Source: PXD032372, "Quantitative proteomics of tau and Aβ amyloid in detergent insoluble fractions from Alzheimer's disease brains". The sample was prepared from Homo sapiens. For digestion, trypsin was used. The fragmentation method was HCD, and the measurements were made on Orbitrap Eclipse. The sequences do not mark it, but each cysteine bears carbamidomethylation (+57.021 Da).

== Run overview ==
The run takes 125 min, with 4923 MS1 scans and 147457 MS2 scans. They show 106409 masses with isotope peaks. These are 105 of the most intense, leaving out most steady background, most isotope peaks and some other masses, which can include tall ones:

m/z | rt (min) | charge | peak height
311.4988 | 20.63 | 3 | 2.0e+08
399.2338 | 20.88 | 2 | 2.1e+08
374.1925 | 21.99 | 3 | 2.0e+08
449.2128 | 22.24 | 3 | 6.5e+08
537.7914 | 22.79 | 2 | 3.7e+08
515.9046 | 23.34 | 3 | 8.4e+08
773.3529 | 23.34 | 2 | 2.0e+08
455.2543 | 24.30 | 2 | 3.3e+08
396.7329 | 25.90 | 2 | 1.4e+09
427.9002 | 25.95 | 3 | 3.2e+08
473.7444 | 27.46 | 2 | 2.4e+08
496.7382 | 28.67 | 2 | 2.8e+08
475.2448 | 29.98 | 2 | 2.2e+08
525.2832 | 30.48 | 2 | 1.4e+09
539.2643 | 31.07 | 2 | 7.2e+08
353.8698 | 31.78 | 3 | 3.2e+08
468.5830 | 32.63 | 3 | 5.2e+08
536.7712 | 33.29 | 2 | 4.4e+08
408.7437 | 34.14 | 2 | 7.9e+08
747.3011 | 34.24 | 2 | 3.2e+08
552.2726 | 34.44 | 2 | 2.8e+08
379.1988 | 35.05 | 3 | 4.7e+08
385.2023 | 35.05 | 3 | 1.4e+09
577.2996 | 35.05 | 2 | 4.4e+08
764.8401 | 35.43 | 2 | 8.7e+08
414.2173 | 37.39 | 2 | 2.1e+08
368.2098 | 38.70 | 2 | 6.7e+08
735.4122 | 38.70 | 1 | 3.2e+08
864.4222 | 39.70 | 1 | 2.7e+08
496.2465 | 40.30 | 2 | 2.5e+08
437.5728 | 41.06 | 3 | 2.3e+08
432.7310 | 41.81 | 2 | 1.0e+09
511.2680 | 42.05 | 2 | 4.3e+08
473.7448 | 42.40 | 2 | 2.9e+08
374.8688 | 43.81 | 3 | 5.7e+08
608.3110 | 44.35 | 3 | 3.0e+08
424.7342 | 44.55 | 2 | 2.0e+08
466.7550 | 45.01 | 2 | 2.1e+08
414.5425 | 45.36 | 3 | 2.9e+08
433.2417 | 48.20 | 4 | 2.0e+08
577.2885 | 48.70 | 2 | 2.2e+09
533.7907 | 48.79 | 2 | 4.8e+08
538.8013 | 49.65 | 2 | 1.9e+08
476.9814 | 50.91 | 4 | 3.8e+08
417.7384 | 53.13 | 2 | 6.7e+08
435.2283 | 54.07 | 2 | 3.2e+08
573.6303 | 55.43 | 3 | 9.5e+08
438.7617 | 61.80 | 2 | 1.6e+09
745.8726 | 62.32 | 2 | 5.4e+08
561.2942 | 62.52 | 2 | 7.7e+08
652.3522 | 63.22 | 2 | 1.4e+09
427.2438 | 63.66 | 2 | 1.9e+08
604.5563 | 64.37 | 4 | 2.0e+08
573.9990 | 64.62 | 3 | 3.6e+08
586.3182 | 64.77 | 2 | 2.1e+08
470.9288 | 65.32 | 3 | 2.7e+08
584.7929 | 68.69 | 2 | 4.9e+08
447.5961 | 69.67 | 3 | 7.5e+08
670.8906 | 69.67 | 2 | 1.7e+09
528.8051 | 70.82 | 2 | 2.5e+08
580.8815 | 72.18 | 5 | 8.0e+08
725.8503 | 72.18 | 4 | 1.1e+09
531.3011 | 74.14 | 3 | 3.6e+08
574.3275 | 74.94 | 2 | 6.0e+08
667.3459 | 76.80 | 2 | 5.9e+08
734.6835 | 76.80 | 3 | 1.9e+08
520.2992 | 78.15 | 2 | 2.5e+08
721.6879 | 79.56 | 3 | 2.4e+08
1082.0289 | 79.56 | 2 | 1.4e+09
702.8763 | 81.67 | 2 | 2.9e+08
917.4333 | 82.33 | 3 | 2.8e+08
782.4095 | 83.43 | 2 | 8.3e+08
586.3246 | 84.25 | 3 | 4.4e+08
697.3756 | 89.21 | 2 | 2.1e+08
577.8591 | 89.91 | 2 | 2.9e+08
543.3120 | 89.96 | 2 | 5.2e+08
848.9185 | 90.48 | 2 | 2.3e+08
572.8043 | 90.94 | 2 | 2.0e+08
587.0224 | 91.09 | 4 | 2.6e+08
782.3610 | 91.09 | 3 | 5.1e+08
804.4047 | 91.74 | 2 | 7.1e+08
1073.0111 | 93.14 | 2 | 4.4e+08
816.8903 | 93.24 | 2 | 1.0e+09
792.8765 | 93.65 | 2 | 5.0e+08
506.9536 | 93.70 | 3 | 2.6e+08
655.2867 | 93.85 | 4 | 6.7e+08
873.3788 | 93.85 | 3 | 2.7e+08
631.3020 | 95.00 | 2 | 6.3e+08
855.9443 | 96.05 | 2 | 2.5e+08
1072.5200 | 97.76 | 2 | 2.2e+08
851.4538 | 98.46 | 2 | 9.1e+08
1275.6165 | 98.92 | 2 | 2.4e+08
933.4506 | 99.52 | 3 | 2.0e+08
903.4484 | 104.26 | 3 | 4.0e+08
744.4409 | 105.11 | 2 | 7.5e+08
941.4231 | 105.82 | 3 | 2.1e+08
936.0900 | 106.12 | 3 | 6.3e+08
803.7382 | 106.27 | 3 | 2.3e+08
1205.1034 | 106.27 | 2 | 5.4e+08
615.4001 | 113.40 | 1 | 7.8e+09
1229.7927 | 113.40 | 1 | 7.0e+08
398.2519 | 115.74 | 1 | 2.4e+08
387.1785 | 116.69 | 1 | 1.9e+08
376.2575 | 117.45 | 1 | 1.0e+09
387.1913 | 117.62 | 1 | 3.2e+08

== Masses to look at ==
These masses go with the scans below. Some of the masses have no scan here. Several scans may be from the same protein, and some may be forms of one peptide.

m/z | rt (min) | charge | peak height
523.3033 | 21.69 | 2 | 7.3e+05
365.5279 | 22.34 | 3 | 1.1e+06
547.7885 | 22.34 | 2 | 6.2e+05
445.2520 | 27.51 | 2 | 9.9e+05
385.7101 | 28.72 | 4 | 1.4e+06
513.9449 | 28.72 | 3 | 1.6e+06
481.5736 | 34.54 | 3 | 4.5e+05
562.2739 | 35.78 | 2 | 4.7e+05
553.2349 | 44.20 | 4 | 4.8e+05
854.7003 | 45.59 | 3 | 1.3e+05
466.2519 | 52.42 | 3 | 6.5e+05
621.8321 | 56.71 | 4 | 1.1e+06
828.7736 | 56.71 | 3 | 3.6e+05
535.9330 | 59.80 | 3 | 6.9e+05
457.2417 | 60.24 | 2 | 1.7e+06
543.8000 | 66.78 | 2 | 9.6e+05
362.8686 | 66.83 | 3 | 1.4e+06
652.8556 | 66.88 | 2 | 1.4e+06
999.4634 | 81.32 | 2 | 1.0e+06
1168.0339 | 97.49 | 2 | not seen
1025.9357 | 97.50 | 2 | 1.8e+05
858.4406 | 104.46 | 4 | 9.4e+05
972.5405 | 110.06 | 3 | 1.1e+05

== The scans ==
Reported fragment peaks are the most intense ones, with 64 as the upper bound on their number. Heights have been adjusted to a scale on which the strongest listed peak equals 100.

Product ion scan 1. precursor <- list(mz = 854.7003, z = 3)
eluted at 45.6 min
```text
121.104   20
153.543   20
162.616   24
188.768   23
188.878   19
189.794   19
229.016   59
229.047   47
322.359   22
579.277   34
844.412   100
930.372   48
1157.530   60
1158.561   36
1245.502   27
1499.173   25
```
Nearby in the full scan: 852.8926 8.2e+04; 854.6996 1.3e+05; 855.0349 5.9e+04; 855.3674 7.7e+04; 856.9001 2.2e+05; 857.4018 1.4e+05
Fragment assignments: y7 (844.412) | y10 (1157.530) | y10^2 (579.277) | b9 (930.372) | b12 (1245.502)
Plausible peptides: {"ISHTDSSSDLSDCPSEPLSDEQR": "low"}

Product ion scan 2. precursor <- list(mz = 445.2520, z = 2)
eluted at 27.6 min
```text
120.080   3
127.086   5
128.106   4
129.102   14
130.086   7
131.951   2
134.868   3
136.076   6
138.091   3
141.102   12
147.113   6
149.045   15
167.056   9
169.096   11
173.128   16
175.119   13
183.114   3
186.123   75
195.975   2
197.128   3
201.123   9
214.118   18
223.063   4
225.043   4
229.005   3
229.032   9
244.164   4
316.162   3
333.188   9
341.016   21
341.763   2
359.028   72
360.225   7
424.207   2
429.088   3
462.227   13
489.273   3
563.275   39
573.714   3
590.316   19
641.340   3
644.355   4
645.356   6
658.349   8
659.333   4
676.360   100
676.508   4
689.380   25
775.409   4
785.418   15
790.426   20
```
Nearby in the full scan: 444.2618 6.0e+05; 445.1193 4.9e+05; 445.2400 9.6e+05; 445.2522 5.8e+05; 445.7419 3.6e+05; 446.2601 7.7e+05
Fragment assignments: y1 (147.113) | y4 (360.225) | y5 (489.273) | y6 (590.316) | y7 (689.380) | y8 (790.426) | b2 (201.123) | y1-18 (129.102) | y1-17 (130.086) | b2-18 (183.114) | a2 (173.128)
Plausible peptides: {"VTVTEGGVK": "high"}
Probably co-isolated: NVLTESAR/2 at m/z 445.24, with y1 (175.119) | b2 (214.118) | y3 (333.188) | y4 (462.227) | y5 (563.275) | y6 (676.360)

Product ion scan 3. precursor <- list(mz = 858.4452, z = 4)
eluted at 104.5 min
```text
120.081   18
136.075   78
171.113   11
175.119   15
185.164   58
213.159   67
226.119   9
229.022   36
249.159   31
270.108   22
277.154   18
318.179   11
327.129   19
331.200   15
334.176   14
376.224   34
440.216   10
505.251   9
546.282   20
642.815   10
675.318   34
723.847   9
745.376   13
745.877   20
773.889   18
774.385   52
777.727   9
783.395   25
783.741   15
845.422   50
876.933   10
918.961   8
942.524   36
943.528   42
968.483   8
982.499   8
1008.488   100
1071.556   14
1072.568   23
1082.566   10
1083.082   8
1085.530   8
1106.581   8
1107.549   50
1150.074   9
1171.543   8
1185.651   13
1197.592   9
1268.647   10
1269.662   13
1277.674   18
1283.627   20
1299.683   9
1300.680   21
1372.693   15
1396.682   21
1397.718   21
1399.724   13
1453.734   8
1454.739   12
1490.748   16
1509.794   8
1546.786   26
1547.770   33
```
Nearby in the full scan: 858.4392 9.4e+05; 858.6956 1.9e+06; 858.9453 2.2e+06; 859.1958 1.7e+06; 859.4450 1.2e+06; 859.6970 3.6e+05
Fragment assignments: y1 (175.119) | y4 (546.282) | y5 (675.318) | y6 (774.385) | y7 (845.422) | y8 (1008.488) | y9 (1107.549) | y11 (1277.674) | y13^2 (745.376) | y14 (1546.786) | y14^2 (773.889) | b2 (213.159) | b3 (376.224) | a2 (185.164) | int(LG) (171.113) | int(LY-28) (249.159) | int(GPD) (270.108) | int(LY) (277.154) | int(GPDG) (327.129) | int(YLG) (334.176) | F immonium (120.081) | Y immonium (136.075) | y13^2+i (745.877)
Plausible peptides: {"VLYLGAASGTTVSHVSDIIGPDGLVYAVEFSHR": "fairly high"}

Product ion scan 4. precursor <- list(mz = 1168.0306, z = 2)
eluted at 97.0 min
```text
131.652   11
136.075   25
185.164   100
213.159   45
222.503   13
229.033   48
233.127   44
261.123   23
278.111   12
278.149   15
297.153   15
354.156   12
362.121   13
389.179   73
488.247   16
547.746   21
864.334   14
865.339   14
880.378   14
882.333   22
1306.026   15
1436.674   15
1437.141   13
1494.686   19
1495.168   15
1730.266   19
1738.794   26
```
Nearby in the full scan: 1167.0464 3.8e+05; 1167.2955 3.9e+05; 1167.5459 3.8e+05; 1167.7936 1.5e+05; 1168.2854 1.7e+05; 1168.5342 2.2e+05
Fragment assignments: none
Plausible peptides: none found

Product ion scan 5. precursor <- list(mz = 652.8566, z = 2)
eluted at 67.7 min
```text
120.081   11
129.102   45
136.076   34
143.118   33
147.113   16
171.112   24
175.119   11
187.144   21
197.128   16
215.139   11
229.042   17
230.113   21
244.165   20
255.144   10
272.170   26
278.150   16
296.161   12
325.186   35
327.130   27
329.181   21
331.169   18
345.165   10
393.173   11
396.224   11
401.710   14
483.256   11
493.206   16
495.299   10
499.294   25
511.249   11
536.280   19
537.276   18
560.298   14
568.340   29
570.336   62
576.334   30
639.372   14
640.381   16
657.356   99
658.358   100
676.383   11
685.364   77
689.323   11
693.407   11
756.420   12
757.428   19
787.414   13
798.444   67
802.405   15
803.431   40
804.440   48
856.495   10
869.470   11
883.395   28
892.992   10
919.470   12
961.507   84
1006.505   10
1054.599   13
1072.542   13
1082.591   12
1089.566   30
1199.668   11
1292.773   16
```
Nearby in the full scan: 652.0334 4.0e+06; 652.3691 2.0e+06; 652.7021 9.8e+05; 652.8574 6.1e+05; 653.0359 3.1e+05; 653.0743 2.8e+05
Fragment assignments: none
Plausible peptides: unidentified
A peptide near this m/z would explain some peaks: ITQYLDAGGIPR/2 at m/z 652.35, with y1 (175.119) | b2 (215.139) | y2 (272.170) | y6 (570.336) | y7 (685.364) | y8 (798.444) | y9 (961.507) | y10 (1089.566)

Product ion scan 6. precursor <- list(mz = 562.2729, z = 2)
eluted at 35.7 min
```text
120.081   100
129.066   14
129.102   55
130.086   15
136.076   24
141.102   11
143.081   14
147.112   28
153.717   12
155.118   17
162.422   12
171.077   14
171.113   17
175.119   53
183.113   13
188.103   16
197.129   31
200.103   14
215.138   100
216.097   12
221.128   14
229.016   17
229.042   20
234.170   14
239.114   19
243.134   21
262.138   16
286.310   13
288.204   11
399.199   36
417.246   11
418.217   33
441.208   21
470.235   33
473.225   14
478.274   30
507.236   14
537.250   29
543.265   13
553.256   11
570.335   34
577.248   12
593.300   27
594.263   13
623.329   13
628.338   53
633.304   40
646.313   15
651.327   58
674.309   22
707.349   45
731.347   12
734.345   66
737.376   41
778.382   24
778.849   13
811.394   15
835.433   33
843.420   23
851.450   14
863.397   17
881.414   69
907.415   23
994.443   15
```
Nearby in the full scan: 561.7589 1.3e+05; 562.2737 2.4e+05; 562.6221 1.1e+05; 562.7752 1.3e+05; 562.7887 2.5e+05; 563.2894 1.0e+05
Fragment assignments: y1 (147.112) | y2 (262.138) | y3 (399.199) | y4 (470.235) | y5 (633.304) | y6 (734.345) | y7 (881.414) | y7^2 (441.208) | b2 (243.134) | y1-18 (129.102) | y1-17 (130.086) | y7-18 (863.397) | b6-18 (707.349) | a2 (215.138) | F immonium (120.081) | Y immonium (136.076)
Plausible peptides: {"EIFTYAHDK": "high"}

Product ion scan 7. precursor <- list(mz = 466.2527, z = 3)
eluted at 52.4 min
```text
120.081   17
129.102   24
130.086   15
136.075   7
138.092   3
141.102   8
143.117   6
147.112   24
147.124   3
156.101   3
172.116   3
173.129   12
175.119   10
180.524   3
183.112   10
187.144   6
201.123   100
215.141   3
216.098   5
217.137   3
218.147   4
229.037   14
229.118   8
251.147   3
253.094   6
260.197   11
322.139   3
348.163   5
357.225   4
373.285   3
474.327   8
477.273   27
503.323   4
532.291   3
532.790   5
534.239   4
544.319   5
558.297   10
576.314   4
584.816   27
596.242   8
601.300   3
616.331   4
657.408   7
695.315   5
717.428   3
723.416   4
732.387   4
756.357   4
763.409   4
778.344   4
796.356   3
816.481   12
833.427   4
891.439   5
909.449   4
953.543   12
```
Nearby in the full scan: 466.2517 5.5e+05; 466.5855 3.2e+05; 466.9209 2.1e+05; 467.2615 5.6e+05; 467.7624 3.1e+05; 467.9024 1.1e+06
Fragment assignments: y1 (147.112) | y2 (260.197) | y3 (373.285) | y3^2 (187.144) | y4 (474.327) | y7 (816.481) | y8 (953.543) | y8^2 (477.273) | y10^2 (584.816) | b2 (229.118) | y1-18 (129.102) | y1-17 (130.086) | y9-18^2 (532.291) | y9-17^2 (532.790) | y10-17^2 (576.314) | a2 (201.123) | int(SQ) (216.098) | int(HD) (253.094)
Plausible peptides: {"DLSQHDQVTLLK": "high"}

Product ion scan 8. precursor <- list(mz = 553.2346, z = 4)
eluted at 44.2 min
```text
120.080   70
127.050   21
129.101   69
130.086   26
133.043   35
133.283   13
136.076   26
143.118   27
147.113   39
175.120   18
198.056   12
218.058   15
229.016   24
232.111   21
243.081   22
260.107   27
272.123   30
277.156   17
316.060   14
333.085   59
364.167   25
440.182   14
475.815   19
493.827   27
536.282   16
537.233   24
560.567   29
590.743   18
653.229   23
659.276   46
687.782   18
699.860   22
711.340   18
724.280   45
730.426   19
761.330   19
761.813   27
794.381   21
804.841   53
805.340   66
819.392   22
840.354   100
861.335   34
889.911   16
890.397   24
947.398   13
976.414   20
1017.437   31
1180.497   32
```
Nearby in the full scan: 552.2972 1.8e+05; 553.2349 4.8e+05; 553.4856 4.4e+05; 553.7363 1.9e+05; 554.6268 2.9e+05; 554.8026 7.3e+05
Fragment assignments: y1 (147.113) | y3 (364.167) | y5 (653.229) | y6 (724.280) | y7 (861.335) | y9 (1017.437) | y10 (1180.497) | y10^2 (590.743) | y11^2 (659.276) | y13^2 (761.330) | y14^2 (804.841) | y15^2 (840.354) | y15^3 (560.567) | y17^2 (947.398) | b2 (260.107) | y1-18 (129.101) | y1-17 (130.086) | a2 (232.111) | int(CG) (218.058) | int(GDV) (272.123) | int(CGD) (333.085) | F immonium (120.080) | C(cam) immonium (133.043) | Y immonium (136.076) | y14^2+i (805.340)
Plausible peptides: {"VCGDVASGFHYGVHACEGCK": "high"}

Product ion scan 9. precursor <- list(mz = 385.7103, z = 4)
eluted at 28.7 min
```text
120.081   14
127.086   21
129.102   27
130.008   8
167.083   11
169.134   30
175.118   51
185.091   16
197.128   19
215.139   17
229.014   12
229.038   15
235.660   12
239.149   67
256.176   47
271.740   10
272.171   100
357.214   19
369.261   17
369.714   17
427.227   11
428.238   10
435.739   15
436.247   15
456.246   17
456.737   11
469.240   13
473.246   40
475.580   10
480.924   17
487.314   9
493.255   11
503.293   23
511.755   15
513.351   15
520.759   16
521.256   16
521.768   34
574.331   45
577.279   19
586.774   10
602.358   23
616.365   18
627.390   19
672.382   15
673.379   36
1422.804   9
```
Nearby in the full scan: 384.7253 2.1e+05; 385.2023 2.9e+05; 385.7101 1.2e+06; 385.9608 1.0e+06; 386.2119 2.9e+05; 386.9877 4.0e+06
Fragment assignments: y1 (175.118) | y2 (272.171) | y4 (513.351) | y5 (627.390) | y7^2 (435.739) | y8^2 (493.255) | y9^2 (521.768) | y12^3 (480.924) | b2 (256.176) | b3 (369.261) | y6-18^2 (369.714) | y7-17^2 (427.227) | y10-18^2 (577.279) | b2-17 (239.149) | b2-17^2 (120.081)
Plausible peptides: {"VRIEGDNENKLPR": "high"}

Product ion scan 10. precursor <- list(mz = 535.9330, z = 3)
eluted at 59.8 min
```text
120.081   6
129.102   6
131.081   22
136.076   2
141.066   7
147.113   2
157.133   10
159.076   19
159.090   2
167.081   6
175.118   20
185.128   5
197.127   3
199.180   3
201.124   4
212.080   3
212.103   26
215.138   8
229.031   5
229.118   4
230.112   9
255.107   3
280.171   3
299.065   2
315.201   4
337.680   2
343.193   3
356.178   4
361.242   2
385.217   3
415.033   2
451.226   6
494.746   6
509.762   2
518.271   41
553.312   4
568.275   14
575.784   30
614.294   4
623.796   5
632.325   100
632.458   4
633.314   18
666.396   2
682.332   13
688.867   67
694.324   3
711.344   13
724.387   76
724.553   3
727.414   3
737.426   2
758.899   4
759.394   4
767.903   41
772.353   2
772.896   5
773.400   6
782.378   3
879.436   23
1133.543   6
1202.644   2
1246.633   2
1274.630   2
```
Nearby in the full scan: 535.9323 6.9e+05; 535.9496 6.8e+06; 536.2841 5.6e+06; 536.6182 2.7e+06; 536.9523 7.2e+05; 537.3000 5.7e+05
Fragment assignments: y1 (175.118) | y4^2 (280.171) | y5^2 (337.680) | y8^2 (494.746) | y9^2 (568.275) | y11^2 (682.332) | y6-17 (772.353) | y10-18^2 (623.796) | a2 (215.138) | F immonium (120.081)
Plausible peptides: {"ELVEFAQDDDRLR": "medium"}
Probably co-isolated: ASALIDRPAPYFER/3 at m/z 535.95, with b2 (159.076) | b3 (230.112) | y3 (451.226) | y4 (614.294) | y5 (711.344) | y6 (782.378) | y7 (879.436)

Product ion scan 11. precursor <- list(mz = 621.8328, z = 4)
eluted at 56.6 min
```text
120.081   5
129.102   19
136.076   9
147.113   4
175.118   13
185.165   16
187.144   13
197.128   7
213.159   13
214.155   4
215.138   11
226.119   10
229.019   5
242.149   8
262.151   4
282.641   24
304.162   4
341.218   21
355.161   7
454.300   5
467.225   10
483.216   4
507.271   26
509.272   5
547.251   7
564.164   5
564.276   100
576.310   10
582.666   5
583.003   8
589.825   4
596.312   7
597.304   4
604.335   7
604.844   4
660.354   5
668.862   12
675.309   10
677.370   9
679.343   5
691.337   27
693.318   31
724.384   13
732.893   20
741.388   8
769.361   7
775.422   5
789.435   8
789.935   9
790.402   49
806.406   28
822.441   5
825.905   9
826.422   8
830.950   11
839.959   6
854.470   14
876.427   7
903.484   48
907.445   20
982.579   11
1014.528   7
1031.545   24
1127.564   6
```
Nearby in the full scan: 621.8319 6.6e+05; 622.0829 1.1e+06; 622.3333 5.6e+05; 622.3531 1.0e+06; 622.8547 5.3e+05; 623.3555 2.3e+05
Fragment assignments: y1 (175.118) | y2 (304.162) | y3 (467.225) | y4 (564.276) | y4^2 (282.641) | y5 (693.318) | y6 (806.406) | y7 (907.445) | b6 (741.388) | b7 (854.470) | b10^2 (604.335) | b11^2 (668.862) | b12^2 (732.893) | b13^2 (789.435) | b14^2 (839.959) | y4-17 (547.251) | y5-18 (675.309) | b11-17^2 (660.354) | b12-17^2 (724.384) | b14-18^2 (830.950) | int(LT-28) (187.144) | int(LT-18) (197.128) | int(LQ-28) (214.155) | int(LT) (215.138) | int(PQ) (226.119) | int(LQ) (242.149) | int(PQE) (355.161) | int(PQEQ) (483.216) | Y immonium (136.076) | b13^2+i (789.935)
Plausible peptides: {"KLQQENLKPQEQLTLEPYER": "high"}
Probably co-isolated: VLQIVDNTVSR/2 at m/z 622.35, with b2 (213.159) | y2 (262.151) | b3 (341.218) | b4 (454.300) | y5 (576.310) | y6 (691.337) | y7 (790.402) | y8 (903.484) | y9 (1031.545)

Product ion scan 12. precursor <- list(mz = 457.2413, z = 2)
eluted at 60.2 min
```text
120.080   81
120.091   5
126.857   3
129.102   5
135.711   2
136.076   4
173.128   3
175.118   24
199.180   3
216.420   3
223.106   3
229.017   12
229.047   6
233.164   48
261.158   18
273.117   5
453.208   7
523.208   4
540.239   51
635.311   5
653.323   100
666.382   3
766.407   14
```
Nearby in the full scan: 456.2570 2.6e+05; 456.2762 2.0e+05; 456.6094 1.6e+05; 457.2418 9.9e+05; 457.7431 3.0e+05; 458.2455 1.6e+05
Fragment assignments: y1 (175.118) | y3 (453.208) | y4 (540.239) | y5 (653.323) | y6 (766.407) | b2 (261.158) | y2-17 (273.117) | y4-17 (523.208) | y5-18 (635.311) | a2 (233.164) | F immonium (120.080) | Y immonium (136.076)
Plausible peptides: {"FLISYDR": "high"}

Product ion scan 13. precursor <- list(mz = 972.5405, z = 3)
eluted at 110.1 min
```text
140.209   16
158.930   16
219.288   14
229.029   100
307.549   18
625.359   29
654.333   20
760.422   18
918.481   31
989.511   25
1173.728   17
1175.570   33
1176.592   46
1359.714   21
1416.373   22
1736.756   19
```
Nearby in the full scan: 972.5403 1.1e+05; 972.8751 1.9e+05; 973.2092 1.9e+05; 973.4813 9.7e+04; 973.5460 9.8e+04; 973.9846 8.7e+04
Fragment assignments: y6 (760.422) | y8 (918.481) | y9 (989.511) | y11 (1175.570) | y13 (1359.714) | b6 (625.359)
Plausible peptides: {"AAQLQLPQLPLAALQALGEAASCQLLAR": "low"}

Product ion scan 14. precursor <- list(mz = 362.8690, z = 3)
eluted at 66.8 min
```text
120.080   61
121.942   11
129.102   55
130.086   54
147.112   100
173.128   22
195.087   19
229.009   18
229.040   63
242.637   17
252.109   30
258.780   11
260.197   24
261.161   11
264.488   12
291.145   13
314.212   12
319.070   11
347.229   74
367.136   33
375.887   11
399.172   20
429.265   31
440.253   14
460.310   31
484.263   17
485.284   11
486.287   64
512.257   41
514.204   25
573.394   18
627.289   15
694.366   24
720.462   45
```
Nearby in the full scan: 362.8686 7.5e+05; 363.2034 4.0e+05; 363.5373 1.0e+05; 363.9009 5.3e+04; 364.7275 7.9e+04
Fragment assignments: y1 (147.112) | y2 (260.197) | y3 (347.229) | y4 (460.310) | y5 (573.394) | y6 (720.462) | y7^2 (429.265) | y9^2 (486.287) | b4 (367.136) | b5 (514.204) | b6 (627.289) | y1-18 (129.102) | y1-17 (130.086) | int(GH) (195.087) | int(GGH) (252.109) | int(FL) (261.161) | F immonium (120.080)
Plausible peptides: {"N(+0.98)GGHFLISIK": "high"}

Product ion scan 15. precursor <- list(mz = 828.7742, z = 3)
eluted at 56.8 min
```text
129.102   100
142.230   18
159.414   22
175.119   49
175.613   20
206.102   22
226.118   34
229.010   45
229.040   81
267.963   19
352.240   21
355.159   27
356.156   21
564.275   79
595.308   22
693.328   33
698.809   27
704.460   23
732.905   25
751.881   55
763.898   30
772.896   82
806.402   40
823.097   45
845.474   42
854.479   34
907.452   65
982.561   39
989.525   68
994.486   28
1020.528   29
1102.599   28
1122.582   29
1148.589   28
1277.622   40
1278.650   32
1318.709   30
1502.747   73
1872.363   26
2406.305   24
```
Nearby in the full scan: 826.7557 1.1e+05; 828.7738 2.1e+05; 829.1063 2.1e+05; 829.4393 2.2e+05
The same neutral mass as scan 11, in a different charge state and at about the same time. The peaks in common include that scan's b7, b12^2, y1, y4, y5, y6 and y7.
Fragment assignments: y1 (175.119) | y4 (564.275) | y5 (693.328) | y6 (806.402) | y7 (907.452) | y8 (1020.528) | y9 (1148.589) | y10 (1277.622) | y12 (1502.747) | y12^2 (751.881) | b7 (854.479) | b8 (982.561) | b12^2 (732.905) | b3-18 (352.240) | b11-18 (1318.709) | precursor-17^3 (823.097) | int(PQ) (226.118) | int(PQE) (355.159)
Plausible peptides: {"KLQQENLKPQEQLTLEPYER": "high"}

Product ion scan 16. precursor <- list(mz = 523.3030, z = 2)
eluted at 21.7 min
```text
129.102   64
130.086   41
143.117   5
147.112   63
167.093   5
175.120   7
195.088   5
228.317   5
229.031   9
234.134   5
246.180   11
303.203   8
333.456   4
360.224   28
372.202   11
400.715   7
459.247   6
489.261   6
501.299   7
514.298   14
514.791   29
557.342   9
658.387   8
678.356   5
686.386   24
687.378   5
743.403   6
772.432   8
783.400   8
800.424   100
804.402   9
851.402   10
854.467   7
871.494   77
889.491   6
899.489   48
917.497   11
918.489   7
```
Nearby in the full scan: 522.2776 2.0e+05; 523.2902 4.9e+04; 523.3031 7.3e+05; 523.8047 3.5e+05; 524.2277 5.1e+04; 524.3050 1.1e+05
Relative to scan 2, the neutral mass is about 156.10 Da heavier. Shared peaks include that scan's y1, y4 and y5.
Fragment assignments: y1 (147.112) | y2 (246.180) | y3 (303.203) | y4 (360.224) | y5 (489.261) | y9 (889.491) | b5 (557.342) | b6 (686.386) | b7 (743.403) | b7^2 (372.202) | b8 (800.424) | b8^2 (400.715) | b9 (899.489) | y1-18 (129.102) | y1-17 (130.086) | y8-18 (772.432) | y9-18 (871.494) | b8-17 (783.400) | a6 (658.387) | precursor-18^2 (514.298) | precursor-17^2 (514.791)
Plausible peptides: {"RVTVTEGGVK": "high"}

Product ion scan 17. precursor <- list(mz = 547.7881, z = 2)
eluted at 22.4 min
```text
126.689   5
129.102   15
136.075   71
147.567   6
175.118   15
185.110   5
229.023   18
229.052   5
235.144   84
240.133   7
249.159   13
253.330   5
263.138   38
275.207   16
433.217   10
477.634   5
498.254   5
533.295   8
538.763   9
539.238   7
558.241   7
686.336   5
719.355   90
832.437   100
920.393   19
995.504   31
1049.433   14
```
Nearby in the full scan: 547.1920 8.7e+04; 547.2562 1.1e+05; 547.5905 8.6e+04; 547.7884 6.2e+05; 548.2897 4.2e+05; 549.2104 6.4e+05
Fragment assignments: y2 (275.207) | y4 (533.295) | y6 (719.355) | y7 (832.437) | y8 (995.504) | y8^2 (498.254) | b2 (263.138) | y1-18 (129.102) | a2 (235.144) | Y immonium (136.075)
Plausible peptides: {"VYIGEEEKK": "high"}

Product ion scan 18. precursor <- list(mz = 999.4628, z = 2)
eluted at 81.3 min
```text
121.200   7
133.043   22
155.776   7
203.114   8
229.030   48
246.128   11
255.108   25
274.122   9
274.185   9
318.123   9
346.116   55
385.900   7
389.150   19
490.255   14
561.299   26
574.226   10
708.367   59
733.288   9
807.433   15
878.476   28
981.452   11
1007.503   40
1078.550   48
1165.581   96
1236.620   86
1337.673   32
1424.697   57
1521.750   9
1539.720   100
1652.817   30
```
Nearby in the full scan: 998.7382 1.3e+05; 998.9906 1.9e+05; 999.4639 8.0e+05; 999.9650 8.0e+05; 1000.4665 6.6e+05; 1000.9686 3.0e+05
Fragment assignments: y2 (274.185) | y4 (490.255) | y5 (561.299) | y6 (708.367) | y7 (807.433) | y8 (878.476) | y9 (1007.503) | y10 (1078.550) | y11 (1165.581) | y12 (1236.620) | y13 (1337.673) | y14 (1424.697) | y15 (1539.720) | y16 (1652.817) | b3 (346.116) | b5 (574.226) | a3 (318.123) | int(CI-28) (246.128) | int(CI) (274.122) | int(CID) (389.150) | C(cam) immonium (133.043)
Plausible peptides: {"ANCIDSTASAEAVFASEVR": "high"}

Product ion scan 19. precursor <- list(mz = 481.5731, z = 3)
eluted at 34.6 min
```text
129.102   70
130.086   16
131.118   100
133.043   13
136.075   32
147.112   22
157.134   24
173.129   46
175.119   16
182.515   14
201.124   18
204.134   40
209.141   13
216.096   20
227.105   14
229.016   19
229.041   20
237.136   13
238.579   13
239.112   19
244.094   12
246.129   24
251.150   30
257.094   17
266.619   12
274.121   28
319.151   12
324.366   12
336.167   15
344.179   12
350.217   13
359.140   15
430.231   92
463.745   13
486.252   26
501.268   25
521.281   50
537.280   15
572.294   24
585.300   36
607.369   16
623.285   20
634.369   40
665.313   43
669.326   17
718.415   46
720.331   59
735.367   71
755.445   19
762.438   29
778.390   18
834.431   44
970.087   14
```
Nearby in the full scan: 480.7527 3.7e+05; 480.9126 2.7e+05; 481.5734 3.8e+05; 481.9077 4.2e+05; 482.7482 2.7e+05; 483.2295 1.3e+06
Fragment assignments: y1 (147.112) | y2 (204.134) | y4 (430.231) | y5 (501.268) | y6 (572.294) | y7 (735.367) | y8 (834.431) | y9^2 (486.252) | y11^2 (585.300) | y12^2 (665.313) | b2 (274.121) | y1-18 (129.102) | y1-17 (130.086) | a2 (246.129) | int(PTH) (336.167) | int(CPT) (359.140) | C(cam) immonium (133.043) | Y immonium (136.075)
Plausible peptides: {"LCPTHVYAAPEGK": "high"}
Probably co-isolated: LHVGNISPTCTNK/3 at m/z 480.91, with b2 (251.150) | b3 (350.217) | b5 (521.281) | y5 (623.285) | b6 (634.369) | y6 (720.331)

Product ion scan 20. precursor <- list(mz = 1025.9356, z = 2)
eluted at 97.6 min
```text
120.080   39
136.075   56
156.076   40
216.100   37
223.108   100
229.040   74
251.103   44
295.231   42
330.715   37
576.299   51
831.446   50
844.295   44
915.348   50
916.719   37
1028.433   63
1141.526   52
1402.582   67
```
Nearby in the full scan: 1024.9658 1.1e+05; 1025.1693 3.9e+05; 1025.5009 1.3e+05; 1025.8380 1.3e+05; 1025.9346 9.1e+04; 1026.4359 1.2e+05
Fragment assignments: y6 (915.348) | y7 (1028.433) | y8 (1141.526) | y10 (1402.582) | F immonium (120.080) | Y immonium (136.075)
Plausible peptides: {"DISGFETCIICCYEQR": "fairly high"}

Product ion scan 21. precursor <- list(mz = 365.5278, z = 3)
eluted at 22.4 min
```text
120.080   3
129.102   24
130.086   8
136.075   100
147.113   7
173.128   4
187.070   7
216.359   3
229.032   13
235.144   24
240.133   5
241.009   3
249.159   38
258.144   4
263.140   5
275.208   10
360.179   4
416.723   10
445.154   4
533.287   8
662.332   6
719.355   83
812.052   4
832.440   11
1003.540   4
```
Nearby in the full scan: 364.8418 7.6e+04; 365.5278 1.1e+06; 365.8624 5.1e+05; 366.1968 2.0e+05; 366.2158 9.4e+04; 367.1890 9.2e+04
The same neutral mass as scan 17, at another charge and at about the same time. Recurring here: that scan's b2, y2, y4, y6 and y7.
Fragment assignments: y1 (147.113) | y2 (275.208) | y4 (533.287) | y5 (662.332) | y6 (719.355) | y6^2 (360.179) | y7 (832.440) | y7^2 (416.723) | b2 (263.140) | y1-18 (129.102) | y1-17 (130.086) | y4-18^2 (258.144) | a2 (235.144) | int(GE) (187.070) | int(GEEE) (445.154) | Y immonium (136.075)
Plausible peptides: {"VYIGEEEKK": "high"}

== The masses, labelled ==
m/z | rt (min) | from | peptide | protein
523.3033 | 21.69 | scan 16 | RVTVTEGGVK | FBLL1
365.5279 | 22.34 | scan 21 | VYIGEEEKK | PIP4K2C
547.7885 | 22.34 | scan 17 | VYIGEEEKK | PIP4K2C
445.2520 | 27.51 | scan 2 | VTVTEGGVK | FBLL1
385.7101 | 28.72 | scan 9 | VRIEGDNENKLPR | FXR1
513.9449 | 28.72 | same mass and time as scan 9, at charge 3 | VRIEGDNENKLPR | FXR1
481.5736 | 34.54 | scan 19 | LCPTHVYAAPEGK | NR1D1
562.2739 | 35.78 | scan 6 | EIFTYAHDK | NR1D1
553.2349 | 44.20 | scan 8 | VCGDVASGFHYGVHACEGCK | NR1D1 (or a close relative)
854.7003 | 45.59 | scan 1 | ISHTDSSSDLSDCPSEPLSDEQR (uncertain) | MTCL1, if the peptide is right
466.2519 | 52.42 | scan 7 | DLSQHDQVTLLK | NR1D1
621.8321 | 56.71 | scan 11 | KLQQENLKPQEQLTLEPYER | FBLL1
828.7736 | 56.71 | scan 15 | KLQQENLKPQEQLTLEPYER | FBLL1
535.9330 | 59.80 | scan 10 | ELVEFAQDDDRLR (uncertain) | CLINT1, if the peptide is right
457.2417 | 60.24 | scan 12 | FLISYDR | PIP4K2C
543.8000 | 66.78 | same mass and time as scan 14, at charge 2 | N(+0.98)GGHFLISIK | FBLL1
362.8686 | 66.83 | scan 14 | N(+0.98)GGHFLISIK | FBLL1
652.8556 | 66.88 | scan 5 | unassigned | -
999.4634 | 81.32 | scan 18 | ANCIDSTASAEAVFASEVR | FBLL1
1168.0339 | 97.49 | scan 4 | unassigned | -
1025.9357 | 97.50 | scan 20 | DISGFETCIICCYEQR | VCPKMT
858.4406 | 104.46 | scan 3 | VLYLGAASGTTVSHVSDIIGPDGLVYAVEFSHR | FBLL1
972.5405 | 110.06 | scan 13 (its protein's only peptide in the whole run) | AAQLQLPQLPLAALQALGEAASCQLLAR (uncertain) | F8A1, if the peptide is right (rests on one peptide)

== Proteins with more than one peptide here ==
- Scans 2, 3, 11, 14, 15, 16 and 18: 6 peptides of RNA 2'-O-methyltransferase FBLL1 (FBLL1, A6NHQ2). These scans cover residues 134-143, 175-207 and 268-316 of its 334 residues.
- Scans 6, 7, 8 and 19: 4 peptides of Nuclear receptor subfamily 1 group D member 1 (NR1D1, P20393). These scans cover residues 134-153, 298-306, 388-400 and 462-473 of its 614 residues. 1 of the peptides could also come from a close relative.
- Scans 12, 17 and 21: 2 peptides of Phosphatidylinositol 5-phosphate 4-kinase type-2 gamma (PIP4K2C, Q8TBX8). These scans cover residues 141-147 and 252-260 of its 421 residues.